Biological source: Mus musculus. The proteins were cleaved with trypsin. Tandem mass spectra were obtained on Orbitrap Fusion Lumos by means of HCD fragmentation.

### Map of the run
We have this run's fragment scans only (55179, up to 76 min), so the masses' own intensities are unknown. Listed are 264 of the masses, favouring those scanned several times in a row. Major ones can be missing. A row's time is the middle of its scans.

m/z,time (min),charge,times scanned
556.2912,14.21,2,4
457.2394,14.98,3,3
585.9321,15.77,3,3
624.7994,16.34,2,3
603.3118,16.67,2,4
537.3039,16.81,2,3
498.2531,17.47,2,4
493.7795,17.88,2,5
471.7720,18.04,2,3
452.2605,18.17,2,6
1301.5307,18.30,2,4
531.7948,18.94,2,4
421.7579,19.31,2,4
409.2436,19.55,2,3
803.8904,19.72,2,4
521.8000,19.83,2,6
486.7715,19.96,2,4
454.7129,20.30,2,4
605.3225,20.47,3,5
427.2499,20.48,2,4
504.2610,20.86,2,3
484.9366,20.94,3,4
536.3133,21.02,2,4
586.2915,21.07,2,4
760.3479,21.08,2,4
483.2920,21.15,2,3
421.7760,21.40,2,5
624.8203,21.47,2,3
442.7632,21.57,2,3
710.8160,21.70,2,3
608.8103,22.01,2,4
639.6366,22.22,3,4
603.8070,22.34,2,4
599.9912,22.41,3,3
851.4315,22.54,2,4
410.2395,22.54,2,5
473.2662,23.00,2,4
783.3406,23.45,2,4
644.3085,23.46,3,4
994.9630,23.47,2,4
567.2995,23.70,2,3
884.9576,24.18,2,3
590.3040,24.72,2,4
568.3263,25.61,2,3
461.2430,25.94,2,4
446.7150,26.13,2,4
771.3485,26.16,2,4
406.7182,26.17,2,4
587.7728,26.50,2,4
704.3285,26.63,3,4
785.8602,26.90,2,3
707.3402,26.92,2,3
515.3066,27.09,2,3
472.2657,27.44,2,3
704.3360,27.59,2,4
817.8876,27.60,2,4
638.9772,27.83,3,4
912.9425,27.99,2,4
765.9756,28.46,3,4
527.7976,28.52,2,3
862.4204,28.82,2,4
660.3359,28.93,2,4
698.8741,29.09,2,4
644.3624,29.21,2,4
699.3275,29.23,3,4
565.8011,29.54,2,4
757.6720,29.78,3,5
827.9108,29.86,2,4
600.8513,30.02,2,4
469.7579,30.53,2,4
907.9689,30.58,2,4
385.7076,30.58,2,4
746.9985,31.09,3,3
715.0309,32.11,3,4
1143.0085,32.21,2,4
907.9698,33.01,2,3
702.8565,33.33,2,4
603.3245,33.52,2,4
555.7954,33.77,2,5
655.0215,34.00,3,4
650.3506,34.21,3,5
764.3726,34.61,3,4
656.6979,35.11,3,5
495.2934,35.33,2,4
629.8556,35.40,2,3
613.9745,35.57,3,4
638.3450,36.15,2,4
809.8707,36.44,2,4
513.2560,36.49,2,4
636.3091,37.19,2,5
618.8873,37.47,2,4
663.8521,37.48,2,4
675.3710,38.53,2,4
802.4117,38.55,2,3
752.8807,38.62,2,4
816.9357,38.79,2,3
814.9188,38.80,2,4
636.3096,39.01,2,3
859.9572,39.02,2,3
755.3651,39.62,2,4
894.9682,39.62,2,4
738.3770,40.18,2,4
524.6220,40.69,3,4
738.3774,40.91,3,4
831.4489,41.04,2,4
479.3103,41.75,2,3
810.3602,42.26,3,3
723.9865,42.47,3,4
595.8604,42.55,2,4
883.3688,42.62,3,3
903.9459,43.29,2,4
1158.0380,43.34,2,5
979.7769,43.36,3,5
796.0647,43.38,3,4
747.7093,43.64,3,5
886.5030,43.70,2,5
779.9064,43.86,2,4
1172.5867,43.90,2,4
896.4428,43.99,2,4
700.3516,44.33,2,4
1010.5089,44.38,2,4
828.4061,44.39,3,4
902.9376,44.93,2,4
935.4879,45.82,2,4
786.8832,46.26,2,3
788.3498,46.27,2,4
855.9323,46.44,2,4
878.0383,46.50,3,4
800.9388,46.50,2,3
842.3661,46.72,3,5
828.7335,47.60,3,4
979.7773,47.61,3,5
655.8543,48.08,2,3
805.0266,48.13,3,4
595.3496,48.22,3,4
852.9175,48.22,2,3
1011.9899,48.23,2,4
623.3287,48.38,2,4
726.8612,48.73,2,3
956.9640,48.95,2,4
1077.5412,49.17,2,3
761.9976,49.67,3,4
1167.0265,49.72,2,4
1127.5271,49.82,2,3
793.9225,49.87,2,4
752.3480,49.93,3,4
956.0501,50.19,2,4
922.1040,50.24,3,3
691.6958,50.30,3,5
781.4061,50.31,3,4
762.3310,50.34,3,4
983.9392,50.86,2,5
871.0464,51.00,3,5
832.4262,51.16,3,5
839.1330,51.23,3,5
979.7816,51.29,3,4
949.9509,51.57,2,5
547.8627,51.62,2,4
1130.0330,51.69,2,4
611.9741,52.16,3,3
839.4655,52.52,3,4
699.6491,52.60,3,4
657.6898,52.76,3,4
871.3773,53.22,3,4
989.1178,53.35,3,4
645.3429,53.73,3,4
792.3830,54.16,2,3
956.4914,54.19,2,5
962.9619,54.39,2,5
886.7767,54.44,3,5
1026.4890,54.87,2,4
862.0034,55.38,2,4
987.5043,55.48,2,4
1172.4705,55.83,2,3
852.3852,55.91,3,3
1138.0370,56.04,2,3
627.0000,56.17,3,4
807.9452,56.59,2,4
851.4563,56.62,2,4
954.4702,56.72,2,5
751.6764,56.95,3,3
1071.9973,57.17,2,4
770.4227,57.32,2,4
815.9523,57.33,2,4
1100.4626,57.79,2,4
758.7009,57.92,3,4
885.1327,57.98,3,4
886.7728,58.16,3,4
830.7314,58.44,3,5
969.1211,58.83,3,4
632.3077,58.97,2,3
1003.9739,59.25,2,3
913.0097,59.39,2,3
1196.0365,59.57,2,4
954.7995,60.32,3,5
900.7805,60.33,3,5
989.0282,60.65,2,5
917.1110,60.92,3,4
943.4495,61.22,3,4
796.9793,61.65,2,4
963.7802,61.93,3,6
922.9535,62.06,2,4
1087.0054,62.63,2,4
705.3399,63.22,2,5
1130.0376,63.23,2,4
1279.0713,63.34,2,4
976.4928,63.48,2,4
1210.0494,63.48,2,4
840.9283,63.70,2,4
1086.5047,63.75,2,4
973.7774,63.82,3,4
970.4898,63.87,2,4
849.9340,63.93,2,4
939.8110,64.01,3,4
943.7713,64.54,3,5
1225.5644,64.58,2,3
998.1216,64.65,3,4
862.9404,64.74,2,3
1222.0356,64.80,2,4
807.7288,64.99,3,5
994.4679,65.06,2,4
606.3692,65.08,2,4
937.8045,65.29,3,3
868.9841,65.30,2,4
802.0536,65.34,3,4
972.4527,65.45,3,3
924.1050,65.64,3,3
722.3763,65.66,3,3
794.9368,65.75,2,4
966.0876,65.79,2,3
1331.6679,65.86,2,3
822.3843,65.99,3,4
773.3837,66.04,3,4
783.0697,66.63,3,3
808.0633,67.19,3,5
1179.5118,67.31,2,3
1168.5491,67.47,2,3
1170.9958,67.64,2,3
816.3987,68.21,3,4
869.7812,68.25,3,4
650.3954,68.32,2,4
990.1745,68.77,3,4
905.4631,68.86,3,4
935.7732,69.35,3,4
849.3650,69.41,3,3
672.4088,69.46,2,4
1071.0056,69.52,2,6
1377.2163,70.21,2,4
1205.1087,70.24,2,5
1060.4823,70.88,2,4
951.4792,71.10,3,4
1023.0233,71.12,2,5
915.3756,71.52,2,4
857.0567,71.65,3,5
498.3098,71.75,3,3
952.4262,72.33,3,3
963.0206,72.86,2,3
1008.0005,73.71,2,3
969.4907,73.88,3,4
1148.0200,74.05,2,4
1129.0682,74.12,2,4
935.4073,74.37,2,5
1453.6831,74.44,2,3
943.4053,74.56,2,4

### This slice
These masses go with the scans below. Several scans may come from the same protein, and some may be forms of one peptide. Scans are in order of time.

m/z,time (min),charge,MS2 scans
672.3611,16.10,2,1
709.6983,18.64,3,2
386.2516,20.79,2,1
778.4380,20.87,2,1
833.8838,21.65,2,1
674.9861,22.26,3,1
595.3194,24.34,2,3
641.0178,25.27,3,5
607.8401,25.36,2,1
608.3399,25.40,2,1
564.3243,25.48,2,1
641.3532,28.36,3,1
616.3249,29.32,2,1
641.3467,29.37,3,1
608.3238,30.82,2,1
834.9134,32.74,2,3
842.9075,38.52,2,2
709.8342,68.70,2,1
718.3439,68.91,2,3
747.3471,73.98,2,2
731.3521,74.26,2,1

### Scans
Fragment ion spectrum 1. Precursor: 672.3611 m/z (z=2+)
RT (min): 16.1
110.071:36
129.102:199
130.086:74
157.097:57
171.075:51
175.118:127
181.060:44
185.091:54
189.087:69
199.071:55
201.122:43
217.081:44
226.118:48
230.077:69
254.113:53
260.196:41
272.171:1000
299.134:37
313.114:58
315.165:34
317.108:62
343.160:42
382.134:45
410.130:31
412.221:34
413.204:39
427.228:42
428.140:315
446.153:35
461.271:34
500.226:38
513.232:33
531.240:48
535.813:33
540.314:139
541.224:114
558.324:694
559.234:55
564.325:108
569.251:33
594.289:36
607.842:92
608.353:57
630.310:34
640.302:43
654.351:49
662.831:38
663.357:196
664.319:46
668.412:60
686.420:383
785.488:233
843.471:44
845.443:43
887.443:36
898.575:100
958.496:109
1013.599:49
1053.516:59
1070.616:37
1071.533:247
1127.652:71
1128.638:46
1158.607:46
What it could be:
* ESGGDLVKPGGSLK, 99%
Source protein: Pterin-mimicking anti-idiotope heavy chain variable region (Q920E7)
Annotation: 129.102 is y1-H2O | 130.086 is y1-NH3 | 189.087 is a2 | 199.071 is b2-H2O | 201.122 is SL internal | 217.081 is b2 | 230.077 is GGD internal | 260.196 is y2 | 299.134 is PGGS internal | 313.114 is b4-H2O | 315.165 is GGSL internal | 317.108 is SGGD internal | 343.160 is GGDL internal | 412.221 is PGGSL internal | 428.140 is b5-H2O | 446.153 is b5 | 461.271 is y5 | 531.240 is a6 | 535.813 is y11^2 | 540.314 is y6-H2O | 541.224 is b6-H2O | 558.324 is y6 | 559.234 is b6 | 564.325 is y12^2 | 607.842 is y13^2 | 640.302 is b7-H2O | 663.357 is parent-H2O^2 | 668.412 is y7-H2O | 686.420 is y7 | 785.488 is y8 | 898.575 is y9 | 1013.599 is y10 | 1070.616 is y11 | 1127.652 is y12

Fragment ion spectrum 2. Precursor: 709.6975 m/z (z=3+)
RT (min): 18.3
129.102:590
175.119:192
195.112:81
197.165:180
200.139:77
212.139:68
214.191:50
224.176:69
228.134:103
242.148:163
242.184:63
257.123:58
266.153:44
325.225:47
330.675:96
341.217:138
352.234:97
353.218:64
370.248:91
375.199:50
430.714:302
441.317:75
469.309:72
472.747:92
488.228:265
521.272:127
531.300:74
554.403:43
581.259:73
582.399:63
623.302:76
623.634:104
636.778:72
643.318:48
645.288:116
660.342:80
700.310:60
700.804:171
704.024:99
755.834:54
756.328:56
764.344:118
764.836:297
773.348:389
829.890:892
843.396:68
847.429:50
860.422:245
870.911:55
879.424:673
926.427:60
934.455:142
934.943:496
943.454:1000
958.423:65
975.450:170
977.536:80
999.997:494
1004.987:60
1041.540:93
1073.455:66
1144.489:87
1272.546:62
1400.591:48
What it could be:
* KIQVLQQQADDAEERAER, 99%
Source protein: Isoform 2 of Tropomyosin alpha-3 chain (Tpm3, P21107-2) (or a close relative)
Annotation: 175.119 is y1 | 200.139 is QV-CO internal | 214.191 is a2 | 224.176 is b2-H2O | 228.134 is QV internal | 242.148 is IQ internal | 242.184 is b2 | 257.123 is QQ internal | 266.153 is y4^2 | 330.675 is y5^2 | 341.217 is IQV internal | 352.234 is b3-H2O | 353.218 is b3-NH3 | 370.248 is b3 | 375.199 is y3 | 430.714 is y7^2 | 441.317 is a4 | 469.309 is b4 | 488.228 is y8^2 | 531.300 is y4 | 554.403 is a5 | 581.259 is y10^2 | 582.399 is b5 | 636.778 is y11-NH3^2 | 643.318 is y5-NH3 | 645.288 is y11^2 | 660.342 is y5 | 700.310 is y12-H2O^2 | 700.804 is y12-NH3^2 | 704.024 is parent-NH3^3 | 764.344 is y13-H2O^2 | 764.836 is y13-NH3^2 | 773.348 is y13^2 | 829.890 is y14^2 | 843.396 is y7-NH3 | 860.422 is y7 | 870.911 is y15-NH3^2 | 879.424 is y15^2 | 934.455 is y16-H2O^2 | 934.943 is y16-NH3^2 | 943.454 is y16^2 | 958.423 is y8-NH3 | 975.450 is y8 | 999.997 is y17^2 | 1073.455 is y9-NH3 | 1144.489 is y10-NH3 | 1272.546 is y11-NH3 | 1400.591 is y12-NH3

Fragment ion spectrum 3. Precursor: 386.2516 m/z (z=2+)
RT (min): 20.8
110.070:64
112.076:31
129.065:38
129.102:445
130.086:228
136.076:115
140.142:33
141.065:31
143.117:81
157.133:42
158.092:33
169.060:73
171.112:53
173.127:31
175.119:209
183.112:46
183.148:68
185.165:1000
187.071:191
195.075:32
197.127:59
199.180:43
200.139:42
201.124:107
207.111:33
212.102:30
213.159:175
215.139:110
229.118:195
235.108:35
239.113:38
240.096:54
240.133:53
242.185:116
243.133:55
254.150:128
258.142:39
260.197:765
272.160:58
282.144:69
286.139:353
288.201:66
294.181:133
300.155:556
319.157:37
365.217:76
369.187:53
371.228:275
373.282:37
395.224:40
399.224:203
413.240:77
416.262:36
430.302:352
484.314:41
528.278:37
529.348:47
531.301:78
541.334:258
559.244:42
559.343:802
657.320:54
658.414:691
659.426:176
What it could be:
* IVEGILK, 85%
* none of these, 15%
Annotation: 129.102 is y1-H2O | 130.086 is y1-NH3 | 143.117 is GI-CO internal | 169.060 is EG-H2O internal | 171.112 is GI internal | 185.165 is a2 | 187.071 is EG internal | 201.124 is VE-CO internal | 213.159 is b2 | 229.118 is VE internal | 242.185 is y2-H2O | 260.197 is y2 | 282.144 is EGI-H2O internal | 286.139 is VEG internal | 300.155 is EGI internal | 371.228 is a4 | 373.282 is y3 | 399.224 is b4 | 413.240 is EGIL internal | 430.302 is y4 | 541.334 is y5-H2O | 559.343 is y5 | 658.414 is y6

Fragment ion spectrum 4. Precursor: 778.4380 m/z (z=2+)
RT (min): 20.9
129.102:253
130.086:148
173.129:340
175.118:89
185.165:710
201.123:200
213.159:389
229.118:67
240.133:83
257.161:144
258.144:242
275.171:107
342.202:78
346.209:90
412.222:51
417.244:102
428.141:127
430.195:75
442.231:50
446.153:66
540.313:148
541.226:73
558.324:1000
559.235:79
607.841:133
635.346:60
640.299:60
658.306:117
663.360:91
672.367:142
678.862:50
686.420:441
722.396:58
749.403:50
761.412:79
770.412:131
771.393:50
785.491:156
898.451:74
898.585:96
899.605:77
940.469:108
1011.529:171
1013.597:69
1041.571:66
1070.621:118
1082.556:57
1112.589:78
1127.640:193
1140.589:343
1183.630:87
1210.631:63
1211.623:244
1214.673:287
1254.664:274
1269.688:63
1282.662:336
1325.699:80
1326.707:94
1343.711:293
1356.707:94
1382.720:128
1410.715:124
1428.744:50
Relative to scan 1, the neutral mass is about 212.15 Da heavier. The peaks in common include that scan's y6, y7, y8, y9, y10, y11, y12 and y13^2. Moved by the same mass: that scan's b5 to 658.306 (b7 here), b6 to 771.393 (b8 here).
What it could be:
* LVESGGDLVKPGGSLK, 99%
Source protein: Pterin-mimicking anti-idiotope heavy chain variable region (Q920E7)
Annotation: 129.102 is y1-H2O | 130.086 is y1-NH3 | 173.129 is SL-CO internal | 185.165 is a2 | 201.123 is SL internal | 213.159 is b2 | 229.118 is VE internal | 240.133 is GSL-H2O internal | 258.144 is GSL internal | 342.202 is b3 | 412.222 is PGGSL internal | 540.313 is y6-H2O | 558.324 is y6 | 607.841 is y13^2 | 640.299 is b7-H2O | 658.306 is b7 | 663.360 is y14-H2O^2 | 672.367 is y14^2 | 686.420 is y7 | 771.393 is b8 | 785.491 is y8 | 898.585 is y9 | 1013.597 is y10 | 1070.621 is y11 | 1127.640 is y12 | 1214.673 is y13 | 1325.699 is y14-H2O | 1326.707 is y14-NH3 | 1343.711 is y14

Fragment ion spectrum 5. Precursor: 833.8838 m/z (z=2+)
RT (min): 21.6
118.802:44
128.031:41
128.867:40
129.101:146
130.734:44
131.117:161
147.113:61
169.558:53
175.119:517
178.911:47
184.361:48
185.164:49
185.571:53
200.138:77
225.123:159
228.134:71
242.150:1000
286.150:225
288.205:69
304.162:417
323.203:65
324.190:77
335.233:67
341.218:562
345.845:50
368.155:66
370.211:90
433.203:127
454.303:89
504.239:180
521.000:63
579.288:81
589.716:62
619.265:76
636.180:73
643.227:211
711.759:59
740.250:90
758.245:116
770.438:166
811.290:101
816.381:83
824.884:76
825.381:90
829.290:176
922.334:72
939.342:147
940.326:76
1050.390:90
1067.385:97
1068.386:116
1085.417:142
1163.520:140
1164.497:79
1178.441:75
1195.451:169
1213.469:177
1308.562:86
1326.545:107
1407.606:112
What it could be:
* IQVLQQQADDAEER with an aluminium ion in place of three protons (+23.958 Da); the site is not settled, 90%
Source protein: Isoform 2 of Tropomyosin alpha-3 chain (Tpm3, P21107-2) (or a close relative)
Annotation: 175.119 is y1 | 200.138 is QV-CO internal | 225.123 is b2-NH3 | 228.134 is QV internal | 242.150 is b2 | 286.150 is y2-H2O | 304.162 is y2 | 323.203 is b3-H2O | 324.190 is b3-NH3 | 341.218 is b3 | 370.211 is LQQ internal | 433.203 is y3 | 454.303 is b4 | 504.239 is y4 | 643.227 is y5 | 740.250 is y6-H2O | 758.245 is y6 | 811.290 is y7-H2O | 824.884 is parent-H2O^2 | 825.381 is parent-NH3^2 | 829.290 is y7 | 939.342 is y8-H2O | 940.326 is y8-NH3 | 1067.385 is y9-H2O | 1068.386 is y9-NH3 | 1085.417 is y9 | 1163.520 is b10 | 1195.451 is y10-H2O | 1213.469 is y10 | 1326.545 is y11 | 1407.606 is y12-H2O

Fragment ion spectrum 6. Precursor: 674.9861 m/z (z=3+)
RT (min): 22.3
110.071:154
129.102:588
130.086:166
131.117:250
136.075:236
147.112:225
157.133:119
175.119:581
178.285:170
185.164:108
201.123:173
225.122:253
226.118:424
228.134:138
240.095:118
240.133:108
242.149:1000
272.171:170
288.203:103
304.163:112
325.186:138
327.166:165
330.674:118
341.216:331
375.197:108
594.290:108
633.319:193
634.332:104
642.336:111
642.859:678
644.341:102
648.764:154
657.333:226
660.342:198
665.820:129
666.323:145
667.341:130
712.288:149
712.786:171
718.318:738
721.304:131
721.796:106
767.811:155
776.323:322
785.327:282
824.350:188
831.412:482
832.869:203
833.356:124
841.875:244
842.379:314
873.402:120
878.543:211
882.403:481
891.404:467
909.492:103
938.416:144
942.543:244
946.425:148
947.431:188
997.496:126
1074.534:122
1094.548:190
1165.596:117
Compared with scan 5, the neutral mass is about 356.18 Da heavier. Recurring here: that scan's b2, b3, y1 and y2.
What it could be:
* IQVLQQQADDAEERAER with an aluminium ion in place of three protons (+23.958 Da); the site is not settled, 90%
Source protein: Isoform 2 of Tropomyosin alpha-3 chain (Tpm3, P21107-2) (or a close relative)
Annotation: 175.119 is y1 | 225.122 is b2-NH3 | 242.149 is b2 | 304.163 is y2 | 330.674 is y5^2 | 341.216 is b3 | 375.197 is y3 | 642.336 is y5-H2O | 648.764 is y11-NH3^2 | 660.342 is y5 | 712.288 is y12-H2O^2 | 712.786 is y12-NH3^2 | 721.304 is y12^2 | 776.323 is y13-H2O^2 | 785.327 is y13^2 | 832.869 is y14-H2O^2 | 833.356 is y14-NH3^2 | 841.875 is y14^2 | 842.379 is y14^2 isotope | 882.403 is y15-H2O^2 | 891.404 is y15^2 | 946.425 is y16-H2O^2

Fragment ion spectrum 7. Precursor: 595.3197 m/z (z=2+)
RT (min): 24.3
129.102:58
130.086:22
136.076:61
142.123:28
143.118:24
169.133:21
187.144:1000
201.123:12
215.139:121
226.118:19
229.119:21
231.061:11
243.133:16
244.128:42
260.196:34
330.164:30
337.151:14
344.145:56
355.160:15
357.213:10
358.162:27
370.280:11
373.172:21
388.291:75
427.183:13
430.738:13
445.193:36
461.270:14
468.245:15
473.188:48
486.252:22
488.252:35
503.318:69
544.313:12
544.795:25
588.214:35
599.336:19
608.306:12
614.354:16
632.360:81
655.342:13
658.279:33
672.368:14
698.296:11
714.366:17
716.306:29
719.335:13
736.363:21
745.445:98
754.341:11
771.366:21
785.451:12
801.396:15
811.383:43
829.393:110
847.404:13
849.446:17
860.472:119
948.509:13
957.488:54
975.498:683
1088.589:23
What it could be:
* TIDDLEDKLK, 99%
Source protein: Isoform 2 of Tropomyosin alpha-3 chain (Tpm3, P21107-2) (or a close relative)
Annotation: 129.102 is y1-H2O | 130.086 is y1-NH3 | 187.144 is a2 | 201.123 is ID-CO internal | 215.139 is b2 | 229.119 is ID internal | 231.061 is DD internal | 243.133 is LE internal | 244.128 is DK internal | 260.196 is y2 | 330.164 is b3 | 344.145 is IDD internal | 355.160 is EDK-H2O internal | 357.213 is DKL internal | 358.162 is DLE internal | 370.280 is y3-H2O | 373.172 is EDK internal | 388.291 is y3 | 427.183 is b4-H2O | 430.738 is y7^2 | 445.193 is b4 | 473.188 is DDLE internal | 486.252 is LEDK internal | 488.252 is y8^2 | 503.318 is y4 | 544.795 is y9^2 | 614.354 is y5-H2O | 632.360 is y5 | 745.445 is y6 | 860.472 is y7 | 957.488 is y8-H2O | 975.498 is y8 | 1088.589 is y9

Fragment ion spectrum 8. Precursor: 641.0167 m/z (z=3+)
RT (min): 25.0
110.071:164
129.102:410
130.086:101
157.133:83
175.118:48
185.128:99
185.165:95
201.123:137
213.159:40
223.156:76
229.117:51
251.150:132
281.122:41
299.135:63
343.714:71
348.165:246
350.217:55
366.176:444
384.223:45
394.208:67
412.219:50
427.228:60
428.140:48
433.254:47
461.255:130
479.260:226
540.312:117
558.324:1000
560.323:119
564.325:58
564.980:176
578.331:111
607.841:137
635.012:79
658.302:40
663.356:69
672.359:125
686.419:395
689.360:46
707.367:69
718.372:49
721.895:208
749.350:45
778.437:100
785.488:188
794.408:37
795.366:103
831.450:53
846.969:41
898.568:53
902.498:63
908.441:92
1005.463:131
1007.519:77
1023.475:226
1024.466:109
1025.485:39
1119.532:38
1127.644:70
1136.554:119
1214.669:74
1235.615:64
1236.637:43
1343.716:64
What it could be: unknown

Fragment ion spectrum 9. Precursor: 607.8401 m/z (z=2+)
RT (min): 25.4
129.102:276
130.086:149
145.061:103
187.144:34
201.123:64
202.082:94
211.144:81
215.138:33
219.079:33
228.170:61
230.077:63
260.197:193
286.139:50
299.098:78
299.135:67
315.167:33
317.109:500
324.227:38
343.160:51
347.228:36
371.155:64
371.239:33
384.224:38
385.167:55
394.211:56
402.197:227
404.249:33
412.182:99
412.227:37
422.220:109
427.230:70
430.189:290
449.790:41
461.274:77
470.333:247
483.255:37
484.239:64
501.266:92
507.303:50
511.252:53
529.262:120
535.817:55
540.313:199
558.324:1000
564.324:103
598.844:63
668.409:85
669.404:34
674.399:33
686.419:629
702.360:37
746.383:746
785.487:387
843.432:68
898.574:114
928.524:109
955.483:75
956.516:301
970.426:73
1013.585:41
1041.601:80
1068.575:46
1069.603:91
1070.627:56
Against scan 1, the neutral mass is about 129.04 Da lighter. Shared peaks include scan 1's y5, y6, y7, y8, y9, y11, y11^2 and y12^2. Moved by the same mass: that scan's b5 to 317.109 (b4 here), b6 to 430.189 (b5 here).
What it could be:
* SGGDLVKPGGSLK, 99%
Source protein: Pterin-mimicking anti-idiotope heavy chain variable region (Q920E7)
Annotation: 129.102 is y1-H2O | 130.086 is y1-NH3 | 145.061 is b2 | 201.123 is SL internal | 202.082 is b3 | 228.170 is VK internal | 230.077 is GGD internal | 260.197 is y2 | 286.139 is GDL internal | 299.098 is b4-H2O | 299.135 is PGGS internal | 315.167 is GGSL internal | 317.109 is b4 | 343.160 is GGDL internal | 347.228 is y3 | 402.197 is a5 | 404.249 is y4 | 412.182 is b5-H2O | 430.189 is b5 | 449.790 is y9^2 | 461.274 is y5 | 501.266 is a6 | 507.303 is y10^2 | 511.252 is b6-H2O | 529.262 is b6 | 535.817 is y11^2 | 540.313 is y6-H2O | 558.324 is y6 | 564.324 is y12^2 | 668.409 is y7-H2O | 686.419 is y7 | 785.487 is y8 | 898.574 is y9 | 955.483 is b11 | 1068.575 is b12 | 1070.627 is y11

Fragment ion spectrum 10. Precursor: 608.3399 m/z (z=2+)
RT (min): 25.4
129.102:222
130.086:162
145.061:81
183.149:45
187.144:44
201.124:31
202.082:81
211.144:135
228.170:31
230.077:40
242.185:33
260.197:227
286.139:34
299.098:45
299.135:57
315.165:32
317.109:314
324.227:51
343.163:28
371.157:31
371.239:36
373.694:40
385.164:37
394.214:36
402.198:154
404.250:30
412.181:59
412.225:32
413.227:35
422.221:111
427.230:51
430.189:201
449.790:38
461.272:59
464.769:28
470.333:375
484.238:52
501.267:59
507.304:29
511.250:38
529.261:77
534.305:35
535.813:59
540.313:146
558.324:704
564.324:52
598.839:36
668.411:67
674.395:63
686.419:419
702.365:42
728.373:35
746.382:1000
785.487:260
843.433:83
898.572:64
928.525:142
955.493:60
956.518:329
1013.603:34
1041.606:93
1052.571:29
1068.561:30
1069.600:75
What it could be:
* SGGDLVKPGGSLK isolated at M+1, 99%
Source protein: Pterin-mimicking anti-idiotope heavy chain variable region (Q920E7)
Annotation: 129.102 is y1-H2O | 130.086 is y1-NH3 | 145.061 is b2 | 201.124 is SL internal | 202.082 is b3 | 228.170 is VK internal | 230.077 is GGD internal | 242.185 is y2-H2O | 260.197 is y2 | 286.139 is GDL internal | 299.098 is b4-H2O | 299.135 is PGGS internal | 315.165 is GGSL internal | 317.109 is b4 | 343.163 is GGDL internal | 402.198 is a5 | 404.250 is y4 | 412.181 is b5-H2O | 430.189 is b5 | 449.790 is y9^2 | 461.272 is y5 | 501.267 is a6 | 507.304 is y10^2 | 511.250 is b6-H2O | 529.261 is b6 | 535.813 is y11^2 | 540.313 is y6-H2O | 558.324 is y6 | 564.324 is y12^2 | 598.839 is parent-H2O^2 | 668.411 is y7-H2O | 686.419 is y7 | 785.487 is y8 | 898.572 is y9 | 1013.603 is y10 | 1068.561 is b12

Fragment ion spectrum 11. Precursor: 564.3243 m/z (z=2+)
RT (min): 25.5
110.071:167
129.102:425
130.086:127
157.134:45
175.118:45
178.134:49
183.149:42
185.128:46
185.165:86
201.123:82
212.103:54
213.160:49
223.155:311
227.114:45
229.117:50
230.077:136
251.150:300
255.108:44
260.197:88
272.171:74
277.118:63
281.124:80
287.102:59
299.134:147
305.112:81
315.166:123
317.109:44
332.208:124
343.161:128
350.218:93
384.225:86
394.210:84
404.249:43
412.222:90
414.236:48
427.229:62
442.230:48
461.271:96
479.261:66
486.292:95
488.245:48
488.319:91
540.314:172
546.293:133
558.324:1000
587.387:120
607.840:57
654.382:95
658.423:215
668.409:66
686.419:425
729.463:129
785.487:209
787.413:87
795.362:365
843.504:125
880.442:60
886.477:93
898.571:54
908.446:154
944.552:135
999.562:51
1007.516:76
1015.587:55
Against scan 9, this peptide measures about 87.03 Da lighter. Shared peaks include that scan's y2, y4, y5, y6, y7, y8 and y9. Shifted by that mass: scan 9's b4 to 230.077 (b3 here), b5 to 343.161 (b4 here), b6 to 442.230 (b5 here).
What it could be:
* GGDLVKPGGSLK, 99%
Source protein: Pterin-mimicking anti-idiotope heavy chain variable region (Q920E7)
Annotation: 129.102 is y1-H2O | 130.086 is y1-NH3 | 212.103 is PGG internal | 230.077 is b3 | 260.197 is y2 | 299.134 is PGGS internal | 315.166 is a4 | 343.161 is b4 | 404.249 is y4 | 414.236 is a5 | 442.230 is b5 | 461.271 is y5 | 540.314 is y6-H2O | 558.324 is y6 | 668.409 is y7-H2O | 686.419 is y7 | 785.487 is y8 | 898.571 is y9

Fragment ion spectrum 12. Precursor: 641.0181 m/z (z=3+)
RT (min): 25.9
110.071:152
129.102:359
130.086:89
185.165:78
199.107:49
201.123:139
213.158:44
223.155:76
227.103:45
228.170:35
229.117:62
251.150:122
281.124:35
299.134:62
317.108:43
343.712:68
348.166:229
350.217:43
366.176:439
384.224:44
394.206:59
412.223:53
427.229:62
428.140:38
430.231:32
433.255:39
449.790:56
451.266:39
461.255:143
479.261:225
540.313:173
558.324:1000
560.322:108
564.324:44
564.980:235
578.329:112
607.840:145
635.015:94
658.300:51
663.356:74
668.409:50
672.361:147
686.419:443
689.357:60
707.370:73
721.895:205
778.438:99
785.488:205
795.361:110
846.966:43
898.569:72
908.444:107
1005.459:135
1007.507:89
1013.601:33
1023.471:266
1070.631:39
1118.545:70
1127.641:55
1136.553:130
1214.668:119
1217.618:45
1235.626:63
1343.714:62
What it could be: no confident match

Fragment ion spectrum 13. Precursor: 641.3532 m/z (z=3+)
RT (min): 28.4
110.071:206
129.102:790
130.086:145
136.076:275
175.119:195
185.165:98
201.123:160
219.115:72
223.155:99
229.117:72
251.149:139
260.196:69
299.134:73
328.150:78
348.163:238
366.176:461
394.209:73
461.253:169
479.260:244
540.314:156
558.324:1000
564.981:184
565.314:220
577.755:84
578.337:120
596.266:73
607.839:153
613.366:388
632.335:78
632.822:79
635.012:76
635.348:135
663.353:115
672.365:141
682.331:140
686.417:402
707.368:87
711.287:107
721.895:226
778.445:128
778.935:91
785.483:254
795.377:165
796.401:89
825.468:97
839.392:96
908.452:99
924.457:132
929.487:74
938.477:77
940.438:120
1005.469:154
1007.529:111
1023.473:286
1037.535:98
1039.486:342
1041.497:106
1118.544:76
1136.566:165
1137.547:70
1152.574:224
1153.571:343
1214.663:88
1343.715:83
Compared with scan 9, this peptide measures about 707.37 Da heavier. Shared peaks include scan 9's y2, y6, y7 and y8. Shifted by that mass: that scan's b5 to 1137.547 (b11 here).
What it could be:
* [Gln->pyro-Glu]-QVQLQQSGGDLVKPGGSLK, 90%
Source protein: a variant or close relative of Pterin-mimicking anti-idiotope heavy chain variable region (Q920E7)
Annotation: 129.102 is y1-H2O | 130.086 is y1-NH3 | 260.196 is y2 | 299.134 is PGGS internal | 540.314 is y6-H2O | 558.324 is y6 | 607.839 is y13^2 | 635.348 is parent-H2O^3 | 663.353 is y14-NH3^2 | 686.417 is y7 | 785.483 is y8 | 1137.547 is b11 | 1214.663 is y13

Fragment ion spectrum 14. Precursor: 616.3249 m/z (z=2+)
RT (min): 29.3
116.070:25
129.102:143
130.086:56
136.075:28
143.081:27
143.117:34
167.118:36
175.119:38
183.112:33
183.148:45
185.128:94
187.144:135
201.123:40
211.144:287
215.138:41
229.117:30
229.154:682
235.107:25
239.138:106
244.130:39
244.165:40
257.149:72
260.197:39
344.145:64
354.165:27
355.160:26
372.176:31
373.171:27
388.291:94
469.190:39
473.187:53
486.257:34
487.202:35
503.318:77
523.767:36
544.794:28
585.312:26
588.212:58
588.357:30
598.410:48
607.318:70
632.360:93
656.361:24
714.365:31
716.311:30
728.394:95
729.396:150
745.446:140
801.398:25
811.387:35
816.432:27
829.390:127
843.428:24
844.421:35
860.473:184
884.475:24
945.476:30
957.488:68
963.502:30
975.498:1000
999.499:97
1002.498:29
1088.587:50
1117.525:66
Compared with scan 7, this peptide measures about 42.01 Da heavier. Shared peaks include scan 7's y3, y4, y5, y6, y7, y8, y9 and y9^2. Shifted by that mass: scan 7's b2 to 257.149, b3 to 372.176, b4 to 487.202.
What it could be:
* [Acetyl]-TIDDLEDKLK, 60%
* none of these, 40%
Source protein: Isoform 2 of Tropomyosin alpha-3 chain (Tpm3, P21107-2) (or a close relative), if the peptide is right
Annotation: 116.070 is a1 | 129.102 is y1-H2O | 130.086 is y1-NH3 | 201.123 is ID-CO internal | 229.117 is ID internal | 229.154 is a2 | 239.138 is b2-H2O | 244.130 is DK internal | 257.149 is b2 | 260.197 is y2 | 344.145 is IDD internal | 354.165 is b3-H2O | 355.160 is EDK-H2O internal | 372.176 is b3 | 373.171 is EDK internal | 388.291 is y3 | 469.190 is b4-H2O | 473.187 is DDLE internal | 486.257 is LEDK internal | 487.202 is b4 | 503.318 is y4 | 544.794 is y9^2 | 607.318 is parent-H2O^2 | 632.360 is y5 | 745.446 is y6 | 860.473 is y7 | 957.488 is y8-H2O | 975.498 is y8 | 1088.587 is y9

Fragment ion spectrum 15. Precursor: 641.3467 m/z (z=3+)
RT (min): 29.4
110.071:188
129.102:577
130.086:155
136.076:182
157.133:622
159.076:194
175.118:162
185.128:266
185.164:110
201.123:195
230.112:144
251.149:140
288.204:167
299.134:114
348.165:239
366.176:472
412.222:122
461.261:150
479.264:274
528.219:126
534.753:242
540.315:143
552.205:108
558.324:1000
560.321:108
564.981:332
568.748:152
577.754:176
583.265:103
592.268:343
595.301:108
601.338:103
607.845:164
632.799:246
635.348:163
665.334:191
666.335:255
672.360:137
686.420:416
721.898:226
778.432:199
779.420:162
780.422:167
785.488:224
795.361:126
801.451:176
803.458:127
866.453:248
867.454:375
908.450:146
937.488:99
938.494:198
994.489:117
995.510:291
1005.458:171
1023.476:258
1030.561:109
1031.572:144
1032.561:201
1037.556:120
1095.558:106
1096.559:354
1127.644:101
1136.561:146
The same precursor as scan 13. The peaks in common include scan 13's y6, y7, y8 and y13^2.
What it could be:
* [Gln->pyro-Glu]-QVQLQQSGGDLVKPGGSLK, 90%
Source protein: a variant or close relative of Pterin-mimicking anti-idiotope heavy chain variable region (Q920E7)
Annotation: 129.102 is y1-H2O | 130.086 is y1-NH3 | 540.315 is y6-H2O | 558.324 is y6 | 607.845 is y13^2 | 635.348 is parent-H2O^3 | 686.420 is y7 | 785.488 is y8 | 1127.644 is y12

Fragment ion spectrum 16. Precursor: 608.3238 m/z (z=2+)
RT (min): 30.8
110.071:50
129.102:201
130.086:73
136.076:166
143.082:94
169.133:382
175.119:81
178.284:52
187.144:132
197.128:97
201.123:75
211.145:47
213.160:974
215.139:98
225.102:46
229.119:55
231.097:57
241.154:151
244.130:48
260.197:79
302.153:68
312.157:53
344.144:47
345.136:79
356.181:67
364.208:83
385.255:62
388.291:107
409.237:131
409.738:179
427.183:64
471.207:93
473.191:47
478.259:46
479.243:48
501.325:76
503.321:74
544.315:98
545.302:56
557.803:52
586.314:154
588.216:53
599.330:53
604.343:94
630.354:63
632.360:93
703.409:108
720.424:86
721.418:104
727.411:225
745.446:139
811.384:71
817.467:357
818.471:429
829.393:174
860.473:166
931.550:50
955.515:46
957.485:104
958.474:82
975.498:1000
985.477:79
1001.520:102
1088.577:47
What it could be: none found

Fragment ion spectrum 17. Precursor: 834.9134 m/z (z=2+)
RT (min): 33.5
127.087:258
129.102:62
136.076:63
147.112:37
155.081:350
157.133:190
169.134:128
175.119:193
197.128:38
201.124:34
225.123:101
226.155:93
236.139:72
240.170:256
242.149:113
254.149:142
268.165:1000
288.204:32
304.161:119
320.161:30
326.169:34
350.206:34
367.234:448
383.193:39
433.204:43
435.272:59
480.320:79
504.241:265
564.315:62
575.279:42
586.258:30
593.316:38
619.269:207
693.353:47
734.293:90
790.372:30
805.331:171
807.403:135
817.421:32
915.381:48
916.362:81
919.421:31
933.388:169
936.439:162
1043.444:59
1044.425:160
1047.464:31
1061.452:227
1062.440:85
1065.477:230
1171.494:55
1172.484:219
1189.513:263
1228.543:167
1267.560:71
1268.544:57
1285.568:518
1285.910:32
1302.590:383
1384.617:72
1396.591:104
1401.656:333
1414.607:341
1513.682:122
Against scan 5, the neutral mass is about 2.06 Da heavier. Recurring here: that scan's y1, y2, y3 and y4.
What it could be:
* [Delta:H(2)C(2)]-IQVLQQQADDAEER, 85%
* none of these, 15%
Source protein: Isoform 2 of Tropomyosin alpha-3 chain (Tpm3, P21107-2) (or a close relative)
Annotation: 175.119 is y1 | 240.170 is a2 | 242.149 is LQ internal | 268.165 is b2 | 304.161 is y2 | 350.206 is b3-NH3 | 367.234 is b3 | 433.204 is y3 | 480.320 is b4 | 504.241 is y4 | 619.269 is y5 | 734.293 is y6 | 805.331 is y7 | 915.381 is y8-H2O | 916.362 is y8-NH3 | 933.388 is y8 | 1043.444 is y9-H2O | 1044.425 is y9-NH3 | 1061.452 is y9 | 1171.494 is y10-H2O | 1172.484 is y10-NH3 | 1189.513 is y10 | 1285.568 is y11-NH3 | 1302.590 is y11 | 1401.656 is y12

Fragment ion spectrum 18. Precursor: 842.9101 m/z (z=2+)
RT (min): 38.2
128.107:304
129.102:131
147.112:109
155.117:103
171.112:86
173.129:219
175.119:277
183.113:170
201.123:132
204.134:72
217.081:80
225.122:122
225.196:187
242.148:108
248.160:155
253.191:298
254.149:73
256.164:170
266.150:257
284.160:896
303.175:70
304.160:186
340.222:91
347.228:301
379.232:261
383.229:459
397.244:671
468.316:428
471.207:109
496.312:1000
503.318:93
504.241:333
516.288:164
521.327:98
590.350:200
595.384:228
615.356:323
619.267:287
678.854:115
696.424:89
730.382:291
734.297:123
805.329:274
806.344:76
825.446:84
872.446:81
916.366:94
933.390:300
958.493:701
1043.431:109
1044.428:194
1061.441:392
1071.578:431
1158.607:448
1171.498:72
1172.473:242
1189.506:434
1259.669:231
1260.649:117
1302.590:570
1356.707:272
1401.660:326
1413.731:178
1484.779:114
Compared with scan 17, the neutral mass is about 15.99 Da heavier. Recurring here: that scan's y5, y6, y7, y8, y9, y10, y11 and y12. Moved by the same mass: scan 17's b2 to 284.160, b3 to 383.229, b4 to 496.312.
What it could be:
* [Acetyl]-IQVLQQQADDAEER, 85%
* none of these, 15%
Source protein: Isoform 2 of Tropomyosin alpha-3 chain (Tpm3, P21107-2) (or a close relative)
Annotation: 128.107 is a1 | 175.119 is y1 | 242.148 is LQ internal | 256.164 is a2 | 266.150 is b2-H2O | 284.160 is b2 | 304.160 is y2 | 383.229 is b3 | 468.316 is a4 | 496.312 is b4 | 504.241 is y4 | 619.267 is y5 | 734.297 is y6 | 805.329 is y7 | 916.366 is y8-NH3 | 933.390 is y8 | 1043.431 is y9-H2O | 1044.428 is y9-NH3 | 1061.441 is y9 | 1171.498 is y10-H2O | 1172.473 is y10-NH3 | 1189.506 is y10 | 1302.590 is y11 | 1401.660 is y12

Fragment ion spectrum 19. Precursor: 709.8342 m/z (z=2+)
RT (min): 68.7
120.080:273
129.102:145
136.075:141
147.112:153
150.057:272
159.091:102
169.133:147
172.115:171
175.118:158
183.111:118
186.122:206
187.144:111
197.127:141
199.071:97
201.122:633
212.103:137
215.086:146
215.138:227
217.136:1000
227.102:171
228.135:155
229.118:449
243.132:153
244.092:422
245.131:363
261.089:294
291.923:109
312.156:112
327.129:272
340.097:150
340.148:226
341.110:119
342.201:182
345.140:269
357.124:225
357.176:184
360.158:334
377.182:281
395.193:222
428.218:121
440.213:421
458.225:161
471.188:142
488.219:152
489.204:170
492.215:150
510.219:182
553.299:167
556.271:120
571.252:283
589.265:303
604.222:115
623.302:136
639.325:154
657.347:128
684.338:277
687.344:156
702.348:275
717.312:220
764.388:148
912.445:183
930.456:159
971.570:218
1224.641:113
What it could be:
* MLDQTLLDLN[Ammonia-loss]EM, 75%
* none of these, 25%
Source protein: Isoform 2 of Tropomyosin alpha-3 chain (Tpm3, P21107-2) (or a close relative), if the peptide is right
Annotation: 150.057 is y1 | 217.136 is a2 | 245.131 is b2 | 261.089 is y2-H2O | 327.129 is DQT-H2O internal | 340.148 is LN[Ammonia-loss]E internal | 342.201 is LLD internal | 345.140 is DQT internal | 357.176 is LDQ internal | 360.158 is b3 | 458.225 is LDQT internal | 471.188 is b4-NH3 | 488.219 is b4 | 489.204 is y4 | 571.252 is b5-H2O | 589.265 is b5 | 604.222 is y5 | 684.338 is b6-H2O | 702.348 is b6 | 717.312 is y6 | 912.445 is b8-H2O | 930.456 is b8

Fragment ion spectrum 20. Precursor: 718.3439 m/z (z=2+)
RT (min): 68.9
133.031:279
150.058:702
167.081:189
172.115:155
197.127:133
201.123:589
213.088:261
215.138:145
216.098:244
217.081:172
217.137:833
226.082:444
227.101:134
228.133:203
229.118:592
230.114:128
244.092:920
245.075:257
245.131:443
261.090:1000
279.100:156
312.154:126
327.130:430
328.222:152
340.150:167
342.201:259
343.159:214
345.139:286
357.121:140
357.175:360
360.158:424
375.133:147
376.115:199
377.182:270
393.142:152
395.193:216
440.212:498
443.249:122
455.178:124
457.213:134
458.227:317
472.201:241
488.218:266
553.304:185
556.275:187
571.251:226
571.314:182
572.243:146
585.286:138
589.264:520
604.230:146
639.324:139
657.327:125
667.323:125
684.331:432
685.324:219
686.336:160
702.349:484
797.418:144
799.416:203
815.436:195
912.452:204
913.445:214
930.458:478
What it could be:
* MLDQTLLDLNEM, 99%
Source protein: Isoform 2 of Tropomyosin alpha-3 chain (Tpm3, P21107-2) (or a close relative)
Annotation: 150.058 is y1 | 197.127 is TL-H2O internal | 201.123 is LD-CO internal | 215.138 is TL internal | 216.098 is DQ-CO internal | 217.137 is a2 | 228.133 is LN internal | 229.118 is LD internal | 230.114 is QT internal | 244.092 is DQ internal | 245.131 is b2 | 261.090 is y2-H2O | 279.100 is y2 | 327.130 is DQT-H2O internal | 328.222 is TLL internal | 342.201 is LLD internal | 343.159 is DLN internal | 345.139 is DQT internal | 357.175 is LDQ internal | 360.158 is b3 | 375.133 is y3-H2O | 376.115 is y3-NH3 | 393.142 is y3 | 443.249 is TLLD internal | 458.227 is LDQT internal | 472.201 is DLNE internal | 488.218 is b4 | 571.251 is b5-H2O | 572.243 is b5-NH3 | 589.264 is b5 | 604.230 is y5-NH3 | 684.331 is b6-H2O | 685.324 is b6-NH3 | 702.349 is b6 | 797.418 is b7-H2O | 815.436 is b7 | 912.452 is b8-H2O | 930.458 is b8

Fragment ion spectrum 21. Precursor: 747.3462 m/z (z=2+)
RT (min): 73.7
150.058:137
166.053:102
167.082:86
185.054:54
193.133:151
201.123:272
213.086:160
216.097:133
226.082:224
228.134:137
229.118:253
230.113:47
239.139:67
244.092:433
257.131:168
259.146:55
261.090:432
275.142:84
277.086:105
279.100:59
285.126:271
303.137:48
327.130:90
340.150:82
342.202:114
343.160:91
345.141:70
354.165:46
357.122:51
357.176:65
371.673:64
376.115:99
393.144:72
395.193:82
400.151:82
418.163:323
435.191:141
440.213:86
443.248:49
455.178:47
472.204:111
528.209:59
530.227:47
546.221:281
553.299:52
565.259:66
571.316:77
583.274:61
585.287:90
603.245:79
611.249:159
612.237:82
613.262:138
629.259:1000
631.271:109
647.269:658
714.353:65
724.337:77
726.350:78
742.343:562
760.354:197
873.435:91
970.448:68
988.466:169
Compared with scan 20, the neutral mass is about 58.00 Da heavier. Recurring here: scan 20's y1, y2 and y3. Moved by the same mass: scan 20's b2 to 303.137, b3 to 418.163, b4 to 546.221, b5 to 647.269, b6 to 760.354.
What it could be:
* [Acetyl]-M[Oxidation]LDQTLLDLNEM, 85%
* none of these, 15%
Source protein: Isoform 2 of Tropomyosin alpha-3 chain (Tpm3, P21107-2) (or a close relative)
Annotation: 150.058 is y1 | 201.123 is LD-CO internal | 216.097 is DQ-CO internal | 228.134 is LN internal | 229.118 is LD internal | 230.113 is QT internal | 239.139 is b2-CH4SO | 244.092 is DQ internal | 261.090 is y2-H2O | 275.142 is a2 | 279.100 is y2 | 285.126 is b2-H2O | 303.137 is b2 | 327.130 is DQT-H2O internal | 342.202 is LLD internal | 343.160 is DLN internal | 345.141 is DQT internal | 354.165 is b3-CH4SO | 357.176 is LDQ internal | 376.115 is y3-NH3 | 393.144 is y3 | 400.151 is b3-H2O | 418.163 is b3 | 443.248 is TLLD internal | 472.204 is DLNE internal | 528.209 is b4-H2O | 546.221 is b4 | 583.274 is b5-CH4SO | 603.245 is y5-H2O | 629.259 is b5-H2O | 647.269 is b5 | 742.343 is b6-H2O | 760.354 is b6 | 873.435 is b7 | 970.448 is b8-H2O | 988.466 is b8

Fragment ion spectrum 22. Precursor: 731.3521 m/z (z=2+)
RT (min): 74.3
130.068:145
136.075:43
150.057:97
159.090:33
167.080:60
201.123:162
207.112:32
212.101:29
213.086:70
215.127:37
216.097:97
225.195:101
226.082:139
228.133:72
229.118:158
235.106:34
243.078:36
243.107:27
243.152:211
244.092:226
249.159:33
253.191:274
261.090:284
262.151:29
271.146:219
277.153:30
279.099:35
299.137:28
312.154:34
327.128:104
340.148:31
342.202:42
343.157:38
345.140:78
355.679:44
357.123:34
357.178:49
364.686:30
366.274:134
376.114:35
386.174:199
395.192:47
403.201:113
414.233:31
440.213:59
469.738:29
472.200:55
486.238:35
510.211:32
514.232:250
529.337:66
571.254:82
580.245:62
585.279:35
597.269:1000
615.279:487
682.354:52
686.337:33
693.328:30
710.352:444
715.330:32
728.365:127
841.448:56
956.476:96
Against scan 20, the neutral mass is about 26.02 Da heavier. Recurring here: scan 20's y1 and y2. Moved by the same mass: scan 20's b2 to 271.146, b3 to 386.174, b4 to 514.232, b5 to 615.279, b6 to 728.365.
What it could be:
* [Delta:H(2)C(2)]-MLDQTLLDLNEM, 90%
Source protein: Isoform 2 of Tropomyosin alpha-3 chain (Tpm3, P21107-2) (or a close relative)
Annotation: 130.068 is a1 | 150.057 is y1 | 201.123 is LD-CO internal | 216.097 is DQ-CO internal | 228.133 is LN internal | 229.118 is LD internal | 243.152 is a2 | 244.092 is DQ internal | 261.090 is y2-H2O | 271.146 is b2 | 279.099 is y2 | 327.128 is DQT-H2O internal | 342.202 is LLD internal | 345.140 is DQT internal | 357.178 is LDQ internal | 376.114 is y3-NH3 | 386.174 is b3 | 472.200 is DLNE internal | 486.238 is a4 | 514.232 is b4 | 597.269 is b5-H2O | 615.279 is b5 | 710.352 is b6-H2O | 728.365 is b6 | 841.448 is b7 | 956.476 is b8

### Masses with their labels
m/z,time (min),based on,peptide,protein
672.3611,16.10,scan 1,ESGGDLVKPGGSLK,Pterin-mimicking anti-idiotope heavy chain variable region (Q920E7)
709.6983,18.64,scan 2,KIQVLQQQADDAEERAER,Tpm3 (or a close relative)
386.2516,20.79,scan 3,IVEGILK,-
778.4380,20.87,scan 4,LVESGGDLVKPGGSLK,Pterin-mimicking anti-idiotope heavy chain variable region (Q920E7)
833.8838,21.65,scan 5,IQVLQQQADDAEER + an aluminium ion in place of three protons (+23.958 Da) (site open),Tpm3 (or a close relative)
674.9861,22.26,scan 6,IQVLQQQADDAEERAER + an aluminium ion in place of three protons (+23.958 Da) (site open),Tpm3 (or a close relative)
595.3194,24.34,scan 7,TIDDLEDKLK,Tpm3 (or a close relative)
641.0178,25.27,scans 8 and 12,no label,-
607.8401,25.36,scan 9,SGGDLVKPGGSLK,Pterin-mimicking anti-idiotope heavy chain variable region (Q920E7)
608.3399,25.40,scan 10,SGGDLVKPGGSLK isolated at M+1,Pterin-mimicking anti-idiotope heavy chain variable region (Q920E7)
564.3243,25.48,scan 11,GGDLVKPGGSLK,Pterin-mimicking anti-idiotope heavy chain variable region (Q920E7)
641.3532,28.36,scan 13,[Gln->pyro-Glu]-QVQLQQSGGDLVKPGGSLK,a variant or close relative of Pterin-mimicking anti-idiotope heavy chain variable region (Q920E7)
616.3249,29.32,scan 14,[Acetyl]-TIDDLEDKLK (uncertain),"Tpm3 (or a close relative), if the peptide is right"
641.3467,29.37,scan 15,[Gln->pyro-Glu]-QVQLQQSGGDLVKPGGSLK,a variant or close relative of Pterin-mimicking anti-idiotope heavy chain variable region (Q920E7)
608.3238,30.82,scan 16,no label,-
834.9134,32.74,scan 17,[Delta:H(2)C(2)]-IQVLQQQADDAEER,Tpm3 (or a close relative)
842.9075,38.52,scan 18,[Acetyl]-IQVLQQQADDAEER,Tpm3 (or a close relative)
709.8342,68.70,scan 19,MLDQTLLDLN[Ammonia-loss]EM (uncertain),"Tpm3 (or a close relative), if the peptide is right"
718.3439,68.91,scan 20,MLDQTLLDLNEM,Tpm3 (or a close relative)
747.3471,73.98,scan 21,[Acetyl]-M[Oxidation]LDQTLLDLNEM,Tpm3 (or a close relative)
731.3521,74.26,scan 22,[Delta:H(2)C(2)]-MLDQTLLDLNEM,Tpm3 (or a close relative)

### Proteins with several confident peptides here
- Scans 1, 4, 9, 10, 11, 13 and 15: 5 peptides of Pterin-mimicking anti-idiotope heavy chain variable region (Q920E7) or of its close relatives.
- Scans 2, 5, 6, 7, 17, 18, 20, 21 and 22: 5 peptides of Isoform 2 of Tropomyosin alpha-3 chain (Tpm3, P21107-2). These scans cover residues 13-30, 216-225 and 237-248 of its 248 residues. Each could also come from a close relative. Scans 14 and 19 may belong here too.